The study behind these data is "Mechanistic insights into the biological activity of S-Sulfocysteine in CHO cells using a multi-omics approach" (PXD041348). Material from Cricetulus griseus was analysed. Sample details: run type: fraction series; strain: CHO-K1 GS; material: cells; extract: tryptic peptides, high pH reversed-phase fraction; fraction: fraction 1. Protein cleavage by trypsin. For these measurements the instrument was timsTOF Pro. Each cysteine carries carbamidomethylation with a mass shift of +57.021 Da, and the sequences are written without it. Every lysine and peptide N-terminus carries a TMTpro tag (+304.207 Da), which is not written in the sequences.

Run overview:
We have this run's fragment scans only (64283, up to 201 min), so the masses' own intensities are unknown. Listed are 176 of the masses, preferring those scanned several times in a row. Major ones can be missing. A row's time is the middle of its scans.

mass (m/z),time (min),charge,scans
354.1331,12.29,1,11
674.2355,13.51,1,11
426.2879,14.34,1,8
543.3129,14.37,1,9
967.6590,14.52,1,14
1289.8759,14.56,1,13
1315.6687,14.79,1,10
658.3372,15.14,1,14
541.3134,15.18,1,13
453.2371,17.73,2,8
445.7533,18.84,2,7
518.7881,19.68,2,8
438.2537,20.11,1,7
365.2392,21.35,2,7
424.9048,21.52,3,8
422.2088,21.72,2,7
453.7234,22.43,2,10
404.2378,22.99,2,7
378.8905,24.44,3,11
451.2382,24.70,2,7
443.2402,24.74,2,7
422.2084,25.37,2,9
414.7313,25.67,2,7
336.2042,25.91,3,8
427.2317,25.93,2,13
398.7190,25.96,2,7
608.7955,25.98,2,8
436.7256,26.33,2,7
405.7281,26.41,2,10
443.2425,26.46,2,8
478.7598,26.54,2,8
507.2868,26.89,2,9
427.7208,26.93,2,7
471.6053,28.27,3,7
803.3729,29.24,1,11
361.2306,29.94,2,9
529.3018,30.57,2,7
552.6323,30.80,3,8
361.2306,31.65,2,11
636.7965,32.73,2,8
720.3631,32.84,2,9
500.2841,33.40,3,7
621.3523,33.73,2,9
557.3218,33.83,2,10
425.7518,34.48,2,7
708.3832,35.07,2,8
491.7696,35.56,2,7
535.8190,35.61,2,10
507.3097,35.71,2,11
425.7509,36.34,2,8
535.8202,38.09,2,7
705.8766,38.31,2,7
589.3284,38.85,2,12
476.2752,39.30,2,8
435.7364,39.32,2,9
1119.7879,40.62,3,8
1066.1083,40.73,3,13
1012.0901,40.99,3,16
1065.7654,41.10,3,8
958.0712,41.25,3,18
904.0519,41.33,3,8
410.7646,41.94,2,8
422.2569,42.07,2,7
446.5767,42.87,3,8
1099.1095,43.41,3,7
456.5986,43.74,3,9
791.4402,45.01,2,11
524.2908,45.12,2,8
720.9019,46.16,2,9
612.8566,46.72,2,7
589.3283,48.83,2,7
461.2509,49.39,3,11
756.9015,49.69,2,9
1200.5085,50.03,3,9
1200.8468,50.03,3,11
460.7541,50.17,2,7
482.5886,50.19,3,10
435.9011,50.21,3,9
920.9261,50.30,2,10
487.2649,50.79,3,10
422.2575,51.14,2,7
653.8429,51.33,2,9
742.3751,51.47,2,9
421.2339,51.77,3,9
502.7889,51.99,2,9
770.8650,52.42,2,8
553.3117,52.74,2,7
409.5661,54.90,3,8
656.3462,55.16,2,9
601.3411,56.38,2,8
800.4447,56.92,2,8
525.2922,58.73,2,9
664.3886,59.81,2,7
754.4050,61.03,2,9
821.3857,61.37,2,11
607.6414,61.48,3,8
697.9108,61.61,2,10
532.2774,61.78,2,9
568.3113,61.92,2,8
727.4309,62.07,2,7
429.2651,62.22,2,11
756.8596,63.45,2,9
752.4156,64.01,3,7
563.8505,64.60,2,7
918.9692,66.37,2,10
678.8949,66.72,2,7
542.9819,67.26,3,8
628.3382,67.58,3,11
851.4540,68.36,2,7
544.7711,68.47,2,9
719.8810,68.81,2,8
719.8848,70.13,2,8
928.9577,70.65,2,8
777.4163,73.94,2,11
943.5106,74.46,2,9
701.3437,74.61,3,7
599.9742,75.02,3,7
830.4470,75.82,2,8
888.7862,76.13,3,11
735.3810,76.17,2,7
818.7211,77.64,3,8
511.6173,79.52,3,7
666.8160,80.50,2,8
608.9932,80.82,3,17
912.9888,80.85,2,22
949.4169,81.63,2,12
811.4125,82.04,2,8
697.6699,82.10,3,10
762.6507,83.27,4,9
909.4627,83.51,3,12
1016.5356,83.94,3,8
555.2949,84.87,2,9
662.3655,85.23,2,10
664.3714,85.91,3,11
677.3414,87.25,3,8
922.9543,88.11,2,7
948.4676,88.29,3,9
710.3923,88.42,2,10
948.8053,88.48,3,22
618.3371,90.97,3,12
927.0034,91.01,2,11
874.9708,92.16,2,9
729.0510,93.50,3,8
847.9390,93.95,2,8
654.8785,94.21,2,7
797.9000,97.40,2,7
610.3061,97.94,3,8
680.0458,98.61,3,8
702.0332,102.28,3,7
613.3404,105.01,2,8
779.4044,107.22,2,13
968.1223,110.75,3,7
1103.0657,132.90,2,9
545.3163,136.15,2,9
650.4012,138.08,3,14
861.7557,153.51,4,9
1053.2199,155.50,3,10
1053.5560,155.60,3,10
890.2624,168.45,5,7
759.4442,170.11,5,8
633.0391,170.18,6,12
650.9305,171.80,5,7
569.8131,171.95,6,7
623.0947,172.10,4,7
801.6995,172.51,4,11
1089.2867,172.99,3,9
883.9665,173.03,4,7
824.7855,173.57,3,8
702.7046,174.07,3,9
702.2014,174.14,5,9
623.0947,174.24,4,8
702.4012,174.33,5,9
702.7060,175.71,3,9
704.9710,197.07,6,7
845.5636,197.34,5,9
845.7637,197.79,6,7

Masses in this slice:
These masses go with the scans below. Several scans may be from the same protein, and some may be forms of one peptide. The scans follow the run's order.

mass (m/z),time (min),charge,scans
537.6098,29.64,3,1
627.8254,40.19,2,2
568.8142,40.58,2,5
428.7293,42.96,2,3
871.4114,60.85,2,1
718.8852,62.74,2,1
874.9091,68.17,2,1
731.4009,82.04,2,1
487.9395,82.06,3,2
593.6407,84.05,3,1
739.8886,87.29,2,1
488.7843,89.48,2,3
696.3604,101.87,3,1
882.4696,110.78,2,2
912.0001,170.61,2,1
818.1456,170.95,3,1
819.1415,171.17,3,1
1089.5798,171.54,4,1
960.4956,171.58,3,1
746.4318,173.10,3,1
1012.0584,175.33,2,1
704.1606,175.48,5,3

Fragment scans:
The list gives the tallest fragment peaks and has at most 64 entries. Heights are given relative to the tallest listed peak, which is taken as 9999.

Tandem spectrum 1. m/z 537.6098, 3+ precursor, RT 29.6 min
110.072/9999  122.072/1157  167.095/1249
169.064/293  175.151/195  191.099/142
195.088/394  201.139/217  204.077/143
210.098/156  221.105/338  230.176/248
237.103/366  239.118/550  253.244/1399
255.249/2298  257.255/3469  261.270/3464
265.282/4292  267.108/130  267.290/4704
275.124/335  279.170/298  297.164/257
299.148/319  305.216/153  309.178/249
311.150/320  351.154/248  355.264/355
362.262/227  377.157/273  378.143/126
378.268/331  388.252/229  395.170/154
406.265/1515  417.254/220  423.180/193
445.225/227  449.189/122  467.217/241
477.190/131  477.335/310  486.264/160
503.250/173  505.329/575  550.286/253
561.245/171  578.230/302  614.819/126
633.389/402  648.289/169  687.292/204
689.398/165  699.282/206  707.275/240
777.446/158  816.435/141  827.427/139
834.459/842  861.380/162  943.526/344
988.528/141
Annotated peaks:
b1+ +T 406.265
b2+ +V 505.329
b3+ +Q 633.389
b5+ +GS 777.446
b6+ +G 834.459
b7++ +H 486.264
b8++ +Q 550.286
b9++ +E 614.819
a1+ 378.268
a2+ 477.335
internal-HQE-H2O 377.157
internal-HQE 395.170
immonium H 110.072
whole tag 305.216
Possible identities: {"TVQGSGHQEHIN": "70%", "something unlisted": "30%"}

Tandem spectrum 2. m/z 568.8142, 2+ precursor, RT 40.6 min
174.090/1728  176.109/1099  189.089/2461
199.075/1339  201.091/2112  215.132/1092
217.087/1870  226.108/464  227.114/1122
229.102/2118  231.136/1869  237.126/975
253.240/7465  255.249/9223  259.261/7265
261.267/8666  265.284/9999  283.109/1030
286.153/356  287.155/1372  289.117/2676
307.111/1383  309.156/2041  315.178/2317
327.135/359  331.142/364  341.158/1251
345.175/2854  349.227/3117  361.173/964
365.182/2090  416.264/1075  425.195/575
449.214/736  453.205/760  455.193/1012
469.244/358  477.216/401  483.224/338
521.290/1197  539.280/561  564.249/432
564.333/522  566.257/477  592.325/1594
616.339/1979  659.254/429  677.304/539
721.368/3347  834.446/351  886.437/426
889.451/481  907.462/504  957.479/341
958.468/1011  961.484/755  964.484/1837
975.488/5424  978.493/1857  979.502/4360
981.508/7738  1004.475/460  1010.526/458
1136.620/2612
Annotated peaks: -
Possible identities: unidentified

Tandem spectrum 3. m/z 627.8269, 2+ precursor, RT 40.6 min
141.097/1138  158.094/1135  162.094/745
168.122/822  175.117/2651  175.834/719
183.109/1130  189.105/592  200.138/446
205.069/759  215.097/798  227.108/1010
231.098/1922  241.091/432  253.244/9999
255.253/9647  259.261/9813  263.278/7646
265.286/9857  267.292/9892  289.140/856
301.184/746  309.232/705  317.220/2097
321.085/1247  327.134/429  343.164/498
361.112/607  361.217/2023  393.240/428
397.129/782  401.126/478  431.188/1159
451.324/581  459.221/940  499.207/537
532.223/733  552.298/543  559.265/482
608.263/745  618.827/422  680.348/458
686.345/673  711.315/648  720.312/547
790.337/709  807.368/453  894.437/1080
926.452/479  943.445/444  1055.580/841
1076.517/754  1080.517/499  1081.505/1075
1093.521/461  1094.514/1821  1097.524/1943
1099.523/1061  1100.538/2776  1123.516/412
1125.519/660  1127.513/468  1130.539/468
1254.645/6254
Annotated peaks: -
Possible identities: no reliable match

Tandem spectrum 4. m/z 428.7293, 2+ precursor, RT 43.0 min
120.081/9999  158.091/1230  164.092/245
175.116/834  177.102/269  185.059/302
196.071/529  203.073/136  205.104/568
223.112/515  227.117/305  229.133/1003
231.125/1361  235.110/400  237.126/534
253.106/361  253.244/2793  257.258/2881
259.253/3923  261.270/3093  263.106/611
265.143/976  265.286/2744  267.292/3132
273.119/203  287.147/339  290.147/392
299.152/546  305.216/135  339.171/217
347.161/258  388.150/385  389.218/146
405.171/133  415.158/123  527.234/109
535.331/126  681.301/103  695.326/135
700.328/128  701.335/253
Annotated peaks: -
Possible identities: unknown

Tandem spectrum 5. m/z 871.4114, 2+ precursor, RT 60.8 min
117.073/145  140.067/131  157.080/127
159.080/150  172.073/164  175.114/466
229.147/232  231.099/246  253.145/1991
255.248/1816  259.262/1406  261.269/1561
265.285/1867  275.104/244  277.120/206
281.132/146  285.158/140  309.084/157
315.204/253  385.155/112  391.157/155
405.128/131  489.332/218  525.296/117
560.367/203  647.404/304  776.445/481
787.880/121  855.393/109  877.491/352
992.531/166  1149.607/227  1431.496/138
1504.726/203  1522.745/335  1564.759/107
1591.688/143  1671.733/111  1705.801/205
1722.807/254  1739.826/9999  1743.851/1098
Annotated peaks:
y4+ 391.157
b2+ +AL 489.332
b3+ +A 560.367
b4+ +S 647.404
b5+ +E 776.445
b6+ +T 877.491
b9+ +NGT 1149.607
b13+ 1522.745
b13-H2O+ 1504.726
Possible identities: {"ALASETNGTDSNGSN": "90%"}

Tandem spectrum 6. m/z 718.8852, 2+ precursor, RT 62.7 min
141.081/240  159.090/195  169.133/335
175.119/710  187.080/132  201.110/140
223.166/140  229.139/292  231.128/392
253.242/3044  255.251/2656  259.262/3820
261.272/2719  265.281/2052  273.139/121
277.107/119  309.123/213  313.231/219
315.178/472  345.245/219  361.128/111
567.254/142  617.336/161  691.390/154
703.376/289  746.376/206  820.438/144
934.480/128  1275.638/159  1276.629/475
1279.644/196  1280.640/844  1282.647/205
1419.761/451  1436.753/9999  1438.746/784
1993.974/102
Annotated peaks:
y1+ +R 175.119
y5+ 617.336
y6+ +E 746.376
b4+ 691.390
b5+ +E 820.438
b6+ +N 934.480
Possible identities: {"SAIDENQLSR": "90%"}

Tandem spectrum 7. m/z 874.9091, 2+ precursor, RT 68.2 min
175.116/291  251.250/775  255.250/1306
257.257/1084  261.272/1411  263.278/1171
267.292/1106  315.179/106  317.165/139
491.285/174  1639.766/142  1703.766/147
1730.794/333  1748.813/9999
Annotated peaks:
y1+ +R 175.116
p+ 1748.813
Possible identities: {"DFTVCSSSEEQR": "60%", "something unlisted": "40%"}

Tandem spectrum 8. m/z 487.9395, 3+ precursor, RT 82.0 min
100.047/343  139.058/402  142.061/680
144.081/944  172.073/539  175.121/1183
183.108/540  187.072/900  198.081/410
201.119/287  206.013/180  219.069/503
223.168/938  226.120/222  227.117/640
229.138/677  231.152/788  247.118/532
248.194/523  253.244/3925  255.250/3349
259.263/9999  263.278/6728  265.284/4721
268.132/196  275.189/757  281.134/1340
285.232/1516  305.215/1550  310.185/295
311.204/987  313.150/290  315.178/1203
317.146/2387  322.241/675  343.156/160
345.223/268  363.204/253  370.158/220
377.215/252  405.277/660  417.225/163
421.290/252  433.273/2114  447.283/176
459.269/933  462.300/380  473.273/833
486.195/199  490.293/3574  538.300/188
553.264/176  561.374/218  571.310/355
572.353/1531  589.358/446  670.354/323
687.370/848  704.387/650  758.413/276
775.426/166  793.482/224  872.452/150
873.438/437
Annotated peaks:
y1+ +R 175.121
y3+ +GL 345.223
y4+ +N 459.269
y5+ +I 572.353
y6+ +D 687.370
y7+ +A 758.413
y8+ +D 873.438
b1+ +Q 433.273
b2+ +G 490.293
b3+ +V 589.358
b4+ +D 704.387
b5+ +A 775.426
y6-NH3+ 670.354
b2-NH3+ 473.273
b6-H2O+ 872.452
a1+ 405.277
a2+ 462.300
a3+ 561.374
whole tag 305.215
Possible identities: {"QGVDADINGLR": "99%"}

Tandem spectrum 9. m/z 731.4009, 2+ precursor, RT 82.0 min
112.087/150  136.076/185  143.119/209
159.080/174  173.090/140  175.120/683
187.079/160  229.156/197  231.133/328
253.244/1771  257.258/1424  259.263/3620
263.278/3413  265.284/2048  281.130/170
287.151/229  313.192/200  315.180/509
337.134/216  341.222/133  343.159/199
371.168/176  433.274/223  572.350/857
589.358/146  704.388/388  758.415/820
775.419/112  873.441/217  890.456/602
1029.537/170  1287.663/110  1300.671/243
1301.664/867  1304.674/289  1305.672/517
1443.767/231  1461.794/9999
Same neutral mass as scan 8, at another charge and at about the same time. Recurring here: that scan's b1+, b3+, b4+, b5+, y1+, y5+, y7+ and y8+.
Annotated peaks:
y1+ +R 175.120
y5+ 572.350
y7+ +AD 758.415
y8+ +D 873.441
y10+ +GV 1029.537
b1+ +Q 433.274
b3+ +GV 589.358
b4+ +D 704.388
b5+ +A 775.419
b6+ +D 890.456
b10+ 1287.663
p+ 1461.794
immonium R-NH3 112.087
Possible identities: {"QGVDADINGLR": "90%"}

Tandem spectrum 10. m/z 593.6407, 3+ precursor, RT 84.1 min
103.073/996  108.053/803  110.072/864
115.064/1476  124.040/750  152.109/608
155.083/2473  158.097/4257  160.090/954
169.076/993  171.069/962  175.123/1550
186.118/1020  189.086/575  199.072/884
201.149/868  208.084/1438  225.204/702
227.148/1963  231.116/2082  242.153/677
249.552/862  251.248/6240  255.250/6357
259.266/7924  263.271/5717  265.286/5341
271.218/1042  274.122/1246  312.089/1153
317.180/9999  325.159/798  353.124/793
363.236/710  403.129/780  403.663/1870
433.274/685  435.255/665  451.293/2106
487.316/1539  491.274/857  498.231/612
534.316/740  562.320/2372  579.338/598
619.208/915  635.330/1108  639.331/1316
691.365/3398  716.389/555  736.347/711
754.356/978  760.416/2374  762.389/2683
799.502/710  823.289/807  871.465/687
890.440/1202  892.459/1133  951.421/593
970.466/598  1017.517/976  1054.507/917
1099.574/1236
Annotated peaks:
y1+ +R 175.123
y6+ 760.416
y8+ +QE 1017.517
b2+ +EQ 562.320
b3+ +E 691.365
Possible identities: {"EQEAQESWLQAR": "90%"}

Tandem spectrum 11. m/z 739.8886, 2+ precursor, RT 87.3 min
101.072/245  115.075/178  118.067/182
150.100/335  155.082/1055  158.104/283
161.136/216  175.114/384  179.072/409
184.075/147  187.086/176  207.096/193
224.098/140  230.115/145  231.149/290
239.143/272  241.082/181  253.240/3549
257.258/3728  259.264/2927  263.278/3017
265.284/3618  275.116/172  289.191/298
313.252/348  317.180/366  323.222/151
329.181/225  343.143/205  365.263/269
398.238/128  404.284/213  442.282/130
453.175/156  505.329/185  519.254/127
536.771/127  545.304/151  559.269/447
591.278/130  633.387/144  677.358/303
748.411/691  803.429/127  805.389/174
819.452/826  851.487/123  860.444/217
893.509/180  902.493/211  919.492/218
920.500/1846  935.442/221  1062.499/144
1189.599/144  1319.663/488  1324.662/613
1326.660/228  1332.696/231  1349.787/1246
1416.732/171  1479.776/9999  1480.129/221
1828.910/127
Annotated peaks:
y6+ 559.269
b1+ +V 404.284
b2+ +T 505.329
b3+ +Q 633.387
b4+ +D 748.411
b5+ +A 819.452
b6+ +T 920.500
b6-H2O+ 902.493
immonium Q 101.072
Possible identities: {"VTQDATPGSALD": "75%", "something unlisted": "25%"}

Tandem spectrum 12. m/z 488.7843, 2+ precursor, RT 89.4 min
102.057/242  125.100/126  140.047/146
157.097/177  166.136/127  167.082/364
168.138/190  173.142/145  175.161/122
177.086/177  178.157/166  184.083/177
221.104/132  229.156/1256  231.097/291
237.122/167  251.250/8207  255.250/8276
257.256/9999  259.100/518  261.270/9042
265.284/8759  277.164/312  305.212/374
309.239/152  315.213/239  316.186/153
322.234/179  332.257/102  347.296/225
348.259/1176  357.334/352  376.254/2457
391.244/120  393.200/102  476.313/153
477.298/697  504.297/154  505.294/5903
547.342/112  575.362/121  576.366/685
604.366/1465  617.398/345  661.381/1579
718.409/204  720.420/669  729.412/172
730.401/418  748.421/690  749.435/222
Annotated peaks:
y2+ +PL 229.156
y3+ +S 316.186
b1+ +A 376.254
b2+ +E 505.294
b3+ +V 604.366
b5+ +GS 748.421
a1+ 348.259
a2+ 477.298
a3+ 576.366
a5+ 720.420
immonium E 102.057
Possible identities: {"AEVGSPL": "98%"}

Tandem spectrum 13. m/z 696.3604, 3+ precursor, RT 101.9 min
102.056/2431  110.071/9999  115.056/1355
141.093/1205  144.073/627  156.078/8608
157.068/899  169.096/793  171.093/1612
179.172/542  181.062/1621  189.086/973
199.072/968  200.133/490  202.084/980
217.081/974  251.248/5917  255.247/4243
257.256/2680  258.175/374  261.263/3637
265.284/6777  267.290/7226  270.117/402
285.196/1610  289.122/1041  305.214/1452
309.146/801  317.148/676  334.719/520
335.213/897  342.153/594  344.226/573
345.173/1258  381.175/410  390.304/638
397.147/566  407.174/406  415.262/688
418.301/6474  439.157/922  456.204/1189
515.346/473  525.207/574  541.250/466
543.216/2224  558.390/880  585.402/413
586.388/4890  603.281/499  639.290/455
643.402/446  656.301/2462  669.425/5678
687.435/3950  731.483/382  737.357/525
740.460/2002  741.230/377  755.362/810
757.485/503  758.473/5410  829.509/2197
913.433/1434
Annotated peaks:
y1+ +H 156.078
y5+ 543.216
y6+ +I 656.301
y7+ +V 755.362
y9+ +SA 913.433
b1+ +L 418.301
b2+ +P 515.346
b3+ +A 586.388
b4+ +T 687.435
b5+ +A 758.473
b6+ +A 829.509
y4-NH3+ 439.157
y5-H2O+ 525.207
y7-H2O+ 737.357
b4-H2O+ 669.425
b5-H2O+ 740.460
a1+ 390.304
a3+ 558.390
internal-PA 169.096
internal-ES-CO 189.086
internal-ES-H2O 199.072
internal-SN 202.084
internal-ES 217.081
immonium E 102.056
immonium H 110.071
whole tag 305.214
Possible identities: {"LPATAAESESAVISNGEH": "99%"}

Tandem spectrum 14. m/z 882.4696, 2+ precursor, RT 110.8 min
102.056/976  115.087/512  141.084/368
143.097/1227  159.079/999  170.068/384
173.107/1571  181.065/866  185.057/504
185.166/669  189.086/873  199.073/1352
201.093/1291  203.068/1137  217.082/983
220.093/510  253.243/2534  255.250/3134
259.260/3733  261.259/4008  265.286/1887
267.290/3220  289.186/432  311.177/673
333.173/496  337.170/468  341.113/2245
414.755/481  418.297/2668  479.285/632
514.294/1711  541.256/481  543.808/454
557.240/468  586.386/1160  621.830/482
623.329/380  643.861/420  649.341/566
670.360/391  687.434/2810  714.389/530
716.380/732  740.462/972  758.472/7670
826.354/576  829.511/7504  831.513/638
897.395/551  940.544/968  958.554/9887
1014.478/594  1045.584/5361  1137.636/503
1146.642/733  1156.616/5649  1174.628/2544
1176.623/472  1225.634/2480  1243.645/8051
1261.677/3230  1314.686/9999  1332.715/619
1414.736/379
Against scan 13, the neutral mass is about 323.13 Da lighter. The peaks in common include scan 13's b1+, b3+, b4+, b5+ and b6+. Moved by the same mass: scan 13's y6+ to 333.173 (y3+ here).
Annotated peaks:
y2+ +SN 220.093
y3+ +I 333.173
b1+ +L 418.297
b3+ +PA 586.386
b4+ +T 687.434
b5+ +A 758.472
b6+ +A 829.511
b7+ +E 958.554
b8+ +S 1045.584
b9+ +E 1174.628
y2-NH3+ 203.068
b5-H2O+ 740.462
b7-H2O+ 940.544
b9-H2O+ 1156.616
b10-H2O+ 1243.645
b11-H2O+ 1314.686
internal-ES-CO 189.086
internal-ES-H2O 199.073
internal-ES 217.082
immonium E 102.056
Possible identities: {"LPATAAESESAVISN": "99%"}

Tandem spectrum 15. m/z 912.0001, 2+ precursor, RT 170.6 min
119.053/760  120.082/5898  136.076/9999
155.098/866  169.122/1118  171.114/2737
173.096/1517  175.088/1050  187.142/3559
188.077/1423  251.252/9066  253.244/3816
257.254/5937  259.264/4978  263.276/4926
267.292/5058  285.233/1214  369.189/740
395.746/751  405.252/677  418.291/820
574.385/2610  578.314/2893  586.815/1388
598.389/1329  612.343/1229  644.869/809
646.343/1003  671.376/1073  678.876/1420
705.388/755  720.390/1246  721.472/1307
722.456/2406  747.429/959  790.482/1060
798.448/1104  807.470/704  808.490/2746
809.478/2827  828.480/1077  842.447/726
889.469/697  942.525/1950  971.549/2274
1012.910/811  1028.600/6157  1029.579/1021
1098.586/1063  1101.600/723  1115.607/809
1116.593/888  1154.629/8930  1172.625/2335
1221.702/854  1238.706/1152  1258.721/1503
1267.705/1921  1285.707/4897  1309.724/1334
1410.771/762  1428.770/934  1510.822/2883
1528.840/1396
Annotated peaks:
b1+ +I 418.291
b3+ +GV 574.385
b5+ +FS 808.490
b6+ +Y 971.549
b8+ +GS 1115.607
b9+ +G 1172.625
b10+ +L 1285.707
b13+ +AAT 1528.840
b5-H2O+ 790.482
b9-H2O+ 1154.629
b10-H2O+ 1267.705
b13-H2O+ 1510.822
immonium F 120.082
immonium Y 136.076
Possible identities: {"IGVFSYGSGLAATLY": "99%"}

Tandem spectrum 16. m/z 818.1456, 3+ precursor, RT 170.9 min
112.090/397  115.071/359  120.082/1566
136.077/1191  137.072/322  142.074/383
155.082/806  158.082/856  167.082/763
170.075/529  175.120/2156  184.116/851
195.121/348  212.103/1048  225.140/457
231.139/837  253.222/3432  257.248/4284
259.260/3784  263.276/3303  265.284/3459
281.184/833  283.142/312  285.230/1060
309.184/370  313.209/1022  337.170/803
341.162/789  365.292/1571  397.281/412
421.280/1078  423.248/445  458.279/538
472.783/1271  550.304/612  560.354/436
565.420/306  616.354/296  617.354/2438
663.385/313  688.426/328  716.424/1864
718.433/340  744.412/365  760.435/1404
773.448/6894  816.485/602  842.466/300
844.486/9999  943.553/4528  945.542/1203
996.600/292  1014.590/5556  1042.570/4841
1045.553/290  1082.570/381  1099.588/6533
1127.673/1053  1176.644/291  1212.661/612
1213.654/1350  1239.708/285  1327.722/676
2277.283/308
Annotated peaks:
y1+ +R 175.120
y4+ +IFD 550.304
y5+ +L 663.385
y6+ +P 760.435
y9+ +PNA 1042.570
y10+ +G 1099.588
y11+ +I 1212.661
b4+ 617.354
b5+ +V 716.424
b6+ +G 773.448
b7+ +A 844.486
b8+ +V 943.553
b9+ +A 1014.590
b10+ +L 1127.673
y10-NH3+ 1082.570
a5+ 688.426
a7+ 816.485
internal-GP 155.082
internal-PN 212.103
internal-PNA 283.142
internal-VALL 397.281
immonium F 120.082
Possible identities: {"PTGGVGAVALLIGPNAPLIFDR": "99%"}

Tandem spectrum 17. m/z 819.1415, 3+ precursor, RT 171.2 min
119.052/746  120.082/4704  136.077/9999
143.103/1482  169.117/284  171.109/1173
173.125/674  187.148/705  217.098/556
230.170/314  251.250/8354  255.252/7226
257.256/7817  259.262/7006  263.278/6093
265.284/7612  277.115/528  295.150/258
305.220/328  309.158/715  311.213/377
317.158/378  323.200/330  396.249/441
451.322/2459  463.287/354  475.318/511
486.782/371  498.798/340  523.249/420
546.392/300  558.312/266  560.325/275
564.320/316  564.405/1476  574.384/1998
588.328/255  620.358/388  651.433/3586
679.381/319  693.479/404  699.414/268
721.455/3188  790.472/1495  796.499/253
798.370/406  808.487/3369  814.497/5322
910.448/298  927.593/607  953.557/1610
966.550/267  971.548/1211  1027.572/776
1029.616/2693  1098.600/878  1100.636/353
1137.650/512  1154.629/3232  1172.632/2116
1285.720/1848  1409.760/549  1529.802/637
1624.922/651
Against scan 15, this peptide measures about 632.42 Da heavier. The peaks in common include that scan's b3+, b5+, b6+, b9+ and b10+.
Annotated peaks:
y1+ +K 451.322
y2+ +L 564.405
y3+ +S 651.433
y4+ +Y 814.497
y5+ +L 927.593
b2+ +IG 475.318
b3+ +V 574.384
b4+ +F 721.455
b5+ +S 808.487
b6+ +Y 971.548
b9+ +GSG 1172.632
b10+ +L 1285.720
y4-H2O+ 796.499
b5-H2O+ 790.472
b6-H2O+ 953.557
b9-H2O+ 1154.629
b12-H2O+ 1409.760
a3+ 546.392
immonium F 120.082
immonium Y 136.077
Possible identities: {"IGVFSYGSGLAATLYSLK": "99%"}

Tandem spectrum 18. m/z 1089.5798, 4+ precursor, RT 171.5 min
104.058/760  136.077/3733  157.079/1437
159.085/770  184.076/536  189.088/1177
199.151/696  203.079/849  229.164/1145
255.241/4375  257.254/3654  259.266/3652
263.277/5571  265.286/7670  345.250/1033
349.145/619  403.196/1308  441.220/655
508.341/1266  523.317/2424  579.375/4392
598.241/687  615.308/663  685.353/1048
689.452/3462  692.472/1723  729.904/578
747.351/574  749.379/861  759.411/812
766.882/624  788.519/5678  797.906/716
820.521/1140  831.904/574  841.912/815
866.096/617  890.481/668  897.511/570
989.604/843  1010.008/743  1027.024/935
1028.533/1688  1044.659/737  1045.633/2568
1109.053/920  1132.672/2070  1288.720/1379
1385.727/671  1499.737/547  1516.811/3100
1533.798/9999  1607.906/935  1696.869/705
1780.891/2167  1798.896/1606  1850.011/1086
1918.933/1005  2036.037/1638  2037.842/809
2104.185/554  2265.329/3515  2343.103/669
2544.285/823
Annotated peaks:
y2+ +GK 508.341
y3+ +A 579.375
y4+ +L 692.472
y5+ +Q 820.521
y7+ +PQ 1045.633
y7++ 523.317
y8+ +S 1132.672
y12+ 1607.906
y14++ +SV 897.511
b4+ 689.452
b5+ +V 788.519
b7+ +SN 989.604
b10+ +QNG 1288.720
b12+ +NM 1533.798
b13+ +Y 1696.869
y18-H2O+ 2104.185
b11-NH3+ 1385.727
b14-NH3+ 1780.891
b22-H2O+ 2544.285
internal-TS 189.088
immonium Y 136.077
Possible identities: {"ASLLVSNQNGNMYTSSVYGSLASVLAQYSPQQLAGK": "90%"}

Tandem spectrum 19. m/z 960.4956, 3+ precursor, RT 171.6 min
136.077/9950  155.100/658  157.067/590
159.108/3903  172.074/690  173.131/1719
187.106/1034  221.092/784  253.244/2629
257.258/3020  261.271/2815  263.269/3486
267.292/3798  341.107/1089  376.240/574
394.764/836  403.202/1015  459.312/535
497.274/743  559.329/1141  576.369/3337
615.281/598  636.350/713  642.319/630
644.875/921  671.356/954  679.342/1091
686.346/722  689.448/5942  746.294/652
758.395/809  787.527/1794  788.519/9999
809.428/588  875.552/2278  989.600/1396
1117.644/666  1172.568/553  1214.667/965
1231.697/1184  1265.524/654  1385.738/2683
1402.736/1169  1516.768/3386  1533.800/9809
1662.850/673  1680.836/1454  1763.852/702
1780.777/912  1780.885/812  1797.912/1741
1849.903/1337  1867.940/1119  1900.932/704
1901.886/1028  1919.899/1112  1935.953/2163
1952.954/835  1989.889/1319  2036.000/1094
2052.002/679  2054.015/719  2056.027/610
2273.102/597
Relative to scan 18, the neutral mass is about 1475.83 Da lighter. Shared peaks include that scan's b4+, b5+, b7+ and b12+.
Annotated peaks:
y8+ 809.428
b3+ +ASL 576.369
b4+ +L 689.448
b5+ +V 788.519
b6+ +S 875.552
b7+ +N 989.600
b8+ +Q 1117.644
b9+ +N 1231.697
b11+ +GN 1402.736
b12+ +M 1533.800
b14+ +YT 1797.912
b9-NH3+ 1214.667
b11-NH3+ 1385.738
b12-NH3+ 1516.768
b14-NH3+ 1780.885
b15-NH3+ 1867.940
b17-NH3+ 2054.015
b19-H2O+ 2273.102
internal-VS 187.106
internal-YG 221.092
immonium Y 136.077
Possible identities: {"ASLLVSNQNGNMYTSSVYGSLASVL": "90%"}

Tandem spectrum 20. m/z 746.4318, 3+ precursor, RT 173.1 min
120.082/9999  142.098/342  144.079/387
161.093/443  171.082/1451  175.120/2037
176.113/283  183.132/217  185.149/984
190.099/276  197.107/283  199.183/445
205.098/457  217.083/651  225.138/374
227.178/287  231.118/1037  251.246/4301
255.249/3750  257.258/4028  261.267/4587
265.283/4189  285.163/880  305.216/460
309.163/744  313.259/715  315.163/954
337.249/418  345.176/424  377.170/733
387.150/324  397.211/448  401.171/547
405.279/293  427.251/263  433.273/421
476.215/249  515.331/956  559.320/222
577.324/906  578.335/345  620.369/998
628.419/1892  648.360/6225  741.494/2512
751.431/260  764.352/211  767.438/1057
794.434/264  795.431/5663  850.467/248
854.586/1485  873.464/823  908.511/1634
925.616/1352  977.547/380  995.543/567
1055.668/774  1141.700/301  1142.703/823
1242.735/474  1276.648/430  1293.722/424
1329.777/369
Annotated peaks:
y1+ +R 175.120
y4+ +QLV 515.331
y5+ +L 628.419
y6+ +I 741.494
y7+ +L 854.586
y8+ +A 925.616
y10+ +SE 1141.700
y11+ +T 1242.735
y12+ +S 1329.777
b1+ +Q 433.273
b3+ +SG 577.324
b4+ +A 648.360
b5+ +F 795.431
b6+ +L 908.511
b7+ +S 995.543
b3-H2O+ 559.320
b7-H2O+ 977.547
a1+ 405.279
a4+ 620.369
a5+ 767.438
internal-SE 217.083
immonium F 120.082
whole tag 305.216
Possible identities: {"QSGAFLSTSEALILQLVR": "99%"}

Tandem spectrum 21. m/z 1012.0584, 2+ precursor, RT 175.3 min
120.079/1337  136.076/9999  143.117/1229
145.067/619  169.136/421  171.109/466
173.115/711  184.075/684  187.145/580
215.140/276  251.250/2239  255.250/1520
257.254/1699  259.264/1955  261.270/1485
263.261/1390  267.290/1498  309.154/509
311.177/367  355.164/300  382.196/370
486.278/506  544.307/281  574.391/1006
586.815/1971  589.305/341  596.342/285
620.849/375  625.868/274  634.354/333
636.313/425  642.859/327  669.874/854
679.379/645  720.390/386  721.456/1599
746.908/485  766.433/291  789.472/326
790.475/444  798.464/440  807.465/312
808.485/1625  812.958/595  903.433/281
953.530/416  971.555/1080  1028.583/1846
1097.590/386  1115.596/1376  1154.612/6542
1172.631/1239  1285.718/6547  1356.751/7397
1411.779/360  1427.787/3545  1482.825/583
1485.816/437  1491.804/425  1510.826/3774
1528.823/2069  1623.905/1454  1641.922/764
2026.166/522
Compared with scan 15, this peptide measures about 200.12 Da heavier. Recurring here: that scan's b3+, b5+, b6+, b8+, b9+, b10+ and b13+.
Annotated peaks:
y3+ +YSL 382.196
b3+ +IGV 574.391
b4+ +F 721.456
b5+ +S 808.485
b6+ +Y 971.555
b7+ +G 1028.583
b8+ +S 1115.596
b9+ +G 1172.631
b10+ +L 1285.718
b11+ +A 1356.751
b12+ +A 1427.787
b13+ +T 1528.823
b14+ +L 1641.922
y7-H2O+ 720.390
b5-H2O+ 790.475
b6-H2O+ 953.530
b8-H2O+ 1097.590
b9-H2O+ 1154.612
b13-H2O+ 1510.826
b14-H2O+ 1623.905
internal-TL-CO 187.145
internal-TL 215.140
immonium F 120.079
immonium Y 136.076
Possible identities: {"IGVFSYGSGLAATLYSL": "99%"}

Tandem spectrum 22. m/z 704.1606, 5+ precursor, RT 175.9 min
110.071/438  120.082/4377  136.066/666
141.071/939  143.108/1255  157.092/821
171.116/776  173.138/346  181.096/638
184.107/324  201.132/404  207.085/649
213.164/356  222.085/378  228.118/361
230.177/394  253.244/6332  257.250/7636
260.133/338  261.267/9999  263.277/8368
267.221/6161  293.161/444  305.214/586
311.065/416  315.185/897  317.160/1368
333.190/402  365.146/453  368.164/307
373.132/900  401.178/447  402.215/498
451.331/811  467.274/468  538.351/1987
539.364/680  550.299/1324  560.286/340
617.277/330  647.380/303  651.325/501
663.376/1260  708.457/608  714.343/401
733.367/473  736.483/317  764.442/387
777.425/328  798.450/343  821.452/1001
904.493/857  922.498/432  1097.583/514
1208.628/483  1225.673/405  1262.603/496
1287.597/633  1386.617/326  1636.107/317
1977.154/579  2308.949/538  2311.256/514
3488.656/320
Annotated peaks: -
Possible identities: no confident match

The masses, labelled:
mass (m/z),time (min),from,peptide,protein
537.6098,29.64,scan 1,TVQGSGHQEHIN (uncertain),"Cttn, if the peptide is right"
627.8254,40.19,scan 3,no label,-
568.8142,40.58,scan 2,no label,-
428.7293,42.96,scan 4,no label,-
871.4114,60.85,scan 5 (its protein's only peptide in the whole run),ALASETNGTDSNGSN,Serine/threonine-protein phosphatase (A0A8C2LY65) (rests on one peptide)
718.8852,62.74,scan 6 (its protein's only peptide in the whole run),SAIDENQLSR,Ino80 (rests on one peptide)
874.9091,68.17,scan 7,DFTVCSSSEEQR (uncertain),"Arhgef28, if the peptide is right"
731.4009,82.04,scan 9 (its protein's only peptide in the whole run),QGVDADINGLR,"KRT9 of Homo sapiens (or a close relative), a contaminant (rests on one peptide)"
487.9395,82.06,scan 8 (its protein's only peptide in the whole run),QGVDADINGLR,"KRT9 of Homo sapiens (or a close relative), a contaminant (rests on one peptide)"
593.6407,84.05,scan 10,EQEAQESWLQAR,Arhgef28
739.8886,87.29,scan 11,VTQDATPGSALD (uncertain),"HMGCS1, if the peptide is right"
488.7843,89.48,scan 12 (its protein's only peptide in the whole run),AEVGSPL,Cisd3 (rests on one peptide)
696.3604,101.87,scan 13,LPATAAESESAVISNGEH,HMGCS1
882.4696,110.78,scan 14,LPATAAESESAVISN,HMGCS1
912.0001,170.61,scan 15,IGVFSYGSGLAATLY,HMGCS1
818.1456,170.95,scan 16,PTGGVGAVALLIGPNAPLIFDR,HMGCS1
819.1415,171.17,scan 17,IGVFSYGSGLAATLYSLK,HMGCS1
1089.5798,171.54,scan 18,ASLLVSNQNGNMYTSSVYGSLASVLAQYSPQQLAGK,HMGCS1
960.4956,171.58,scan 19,ASLLVSNQNGNMYTSSVYGSLASVL,HMGCS1
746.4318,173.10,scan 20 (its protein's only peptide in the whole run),QSGAFLSTSEALILQLVR,Isochorismatase domain-containing protein 2A isoform X2 (A0A9J7K9I8) (rests on one peptide)
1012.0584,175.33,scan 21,IGVFSYGSGLAATLYSL,HMGCS1
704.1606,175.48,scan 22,no label,-

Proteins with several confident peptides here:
- Scans 13, 14, 15, 16, 17, 18, 19 and 21: 8 peptides of Hydroxymethylglutaryl-CoA synthase, cytoplasmic (HMGCS1, P13704). These scans cover residues 170-191, 333-368, 370-387 and 503-520 of its 520 residues. Scan 11 may belong here too.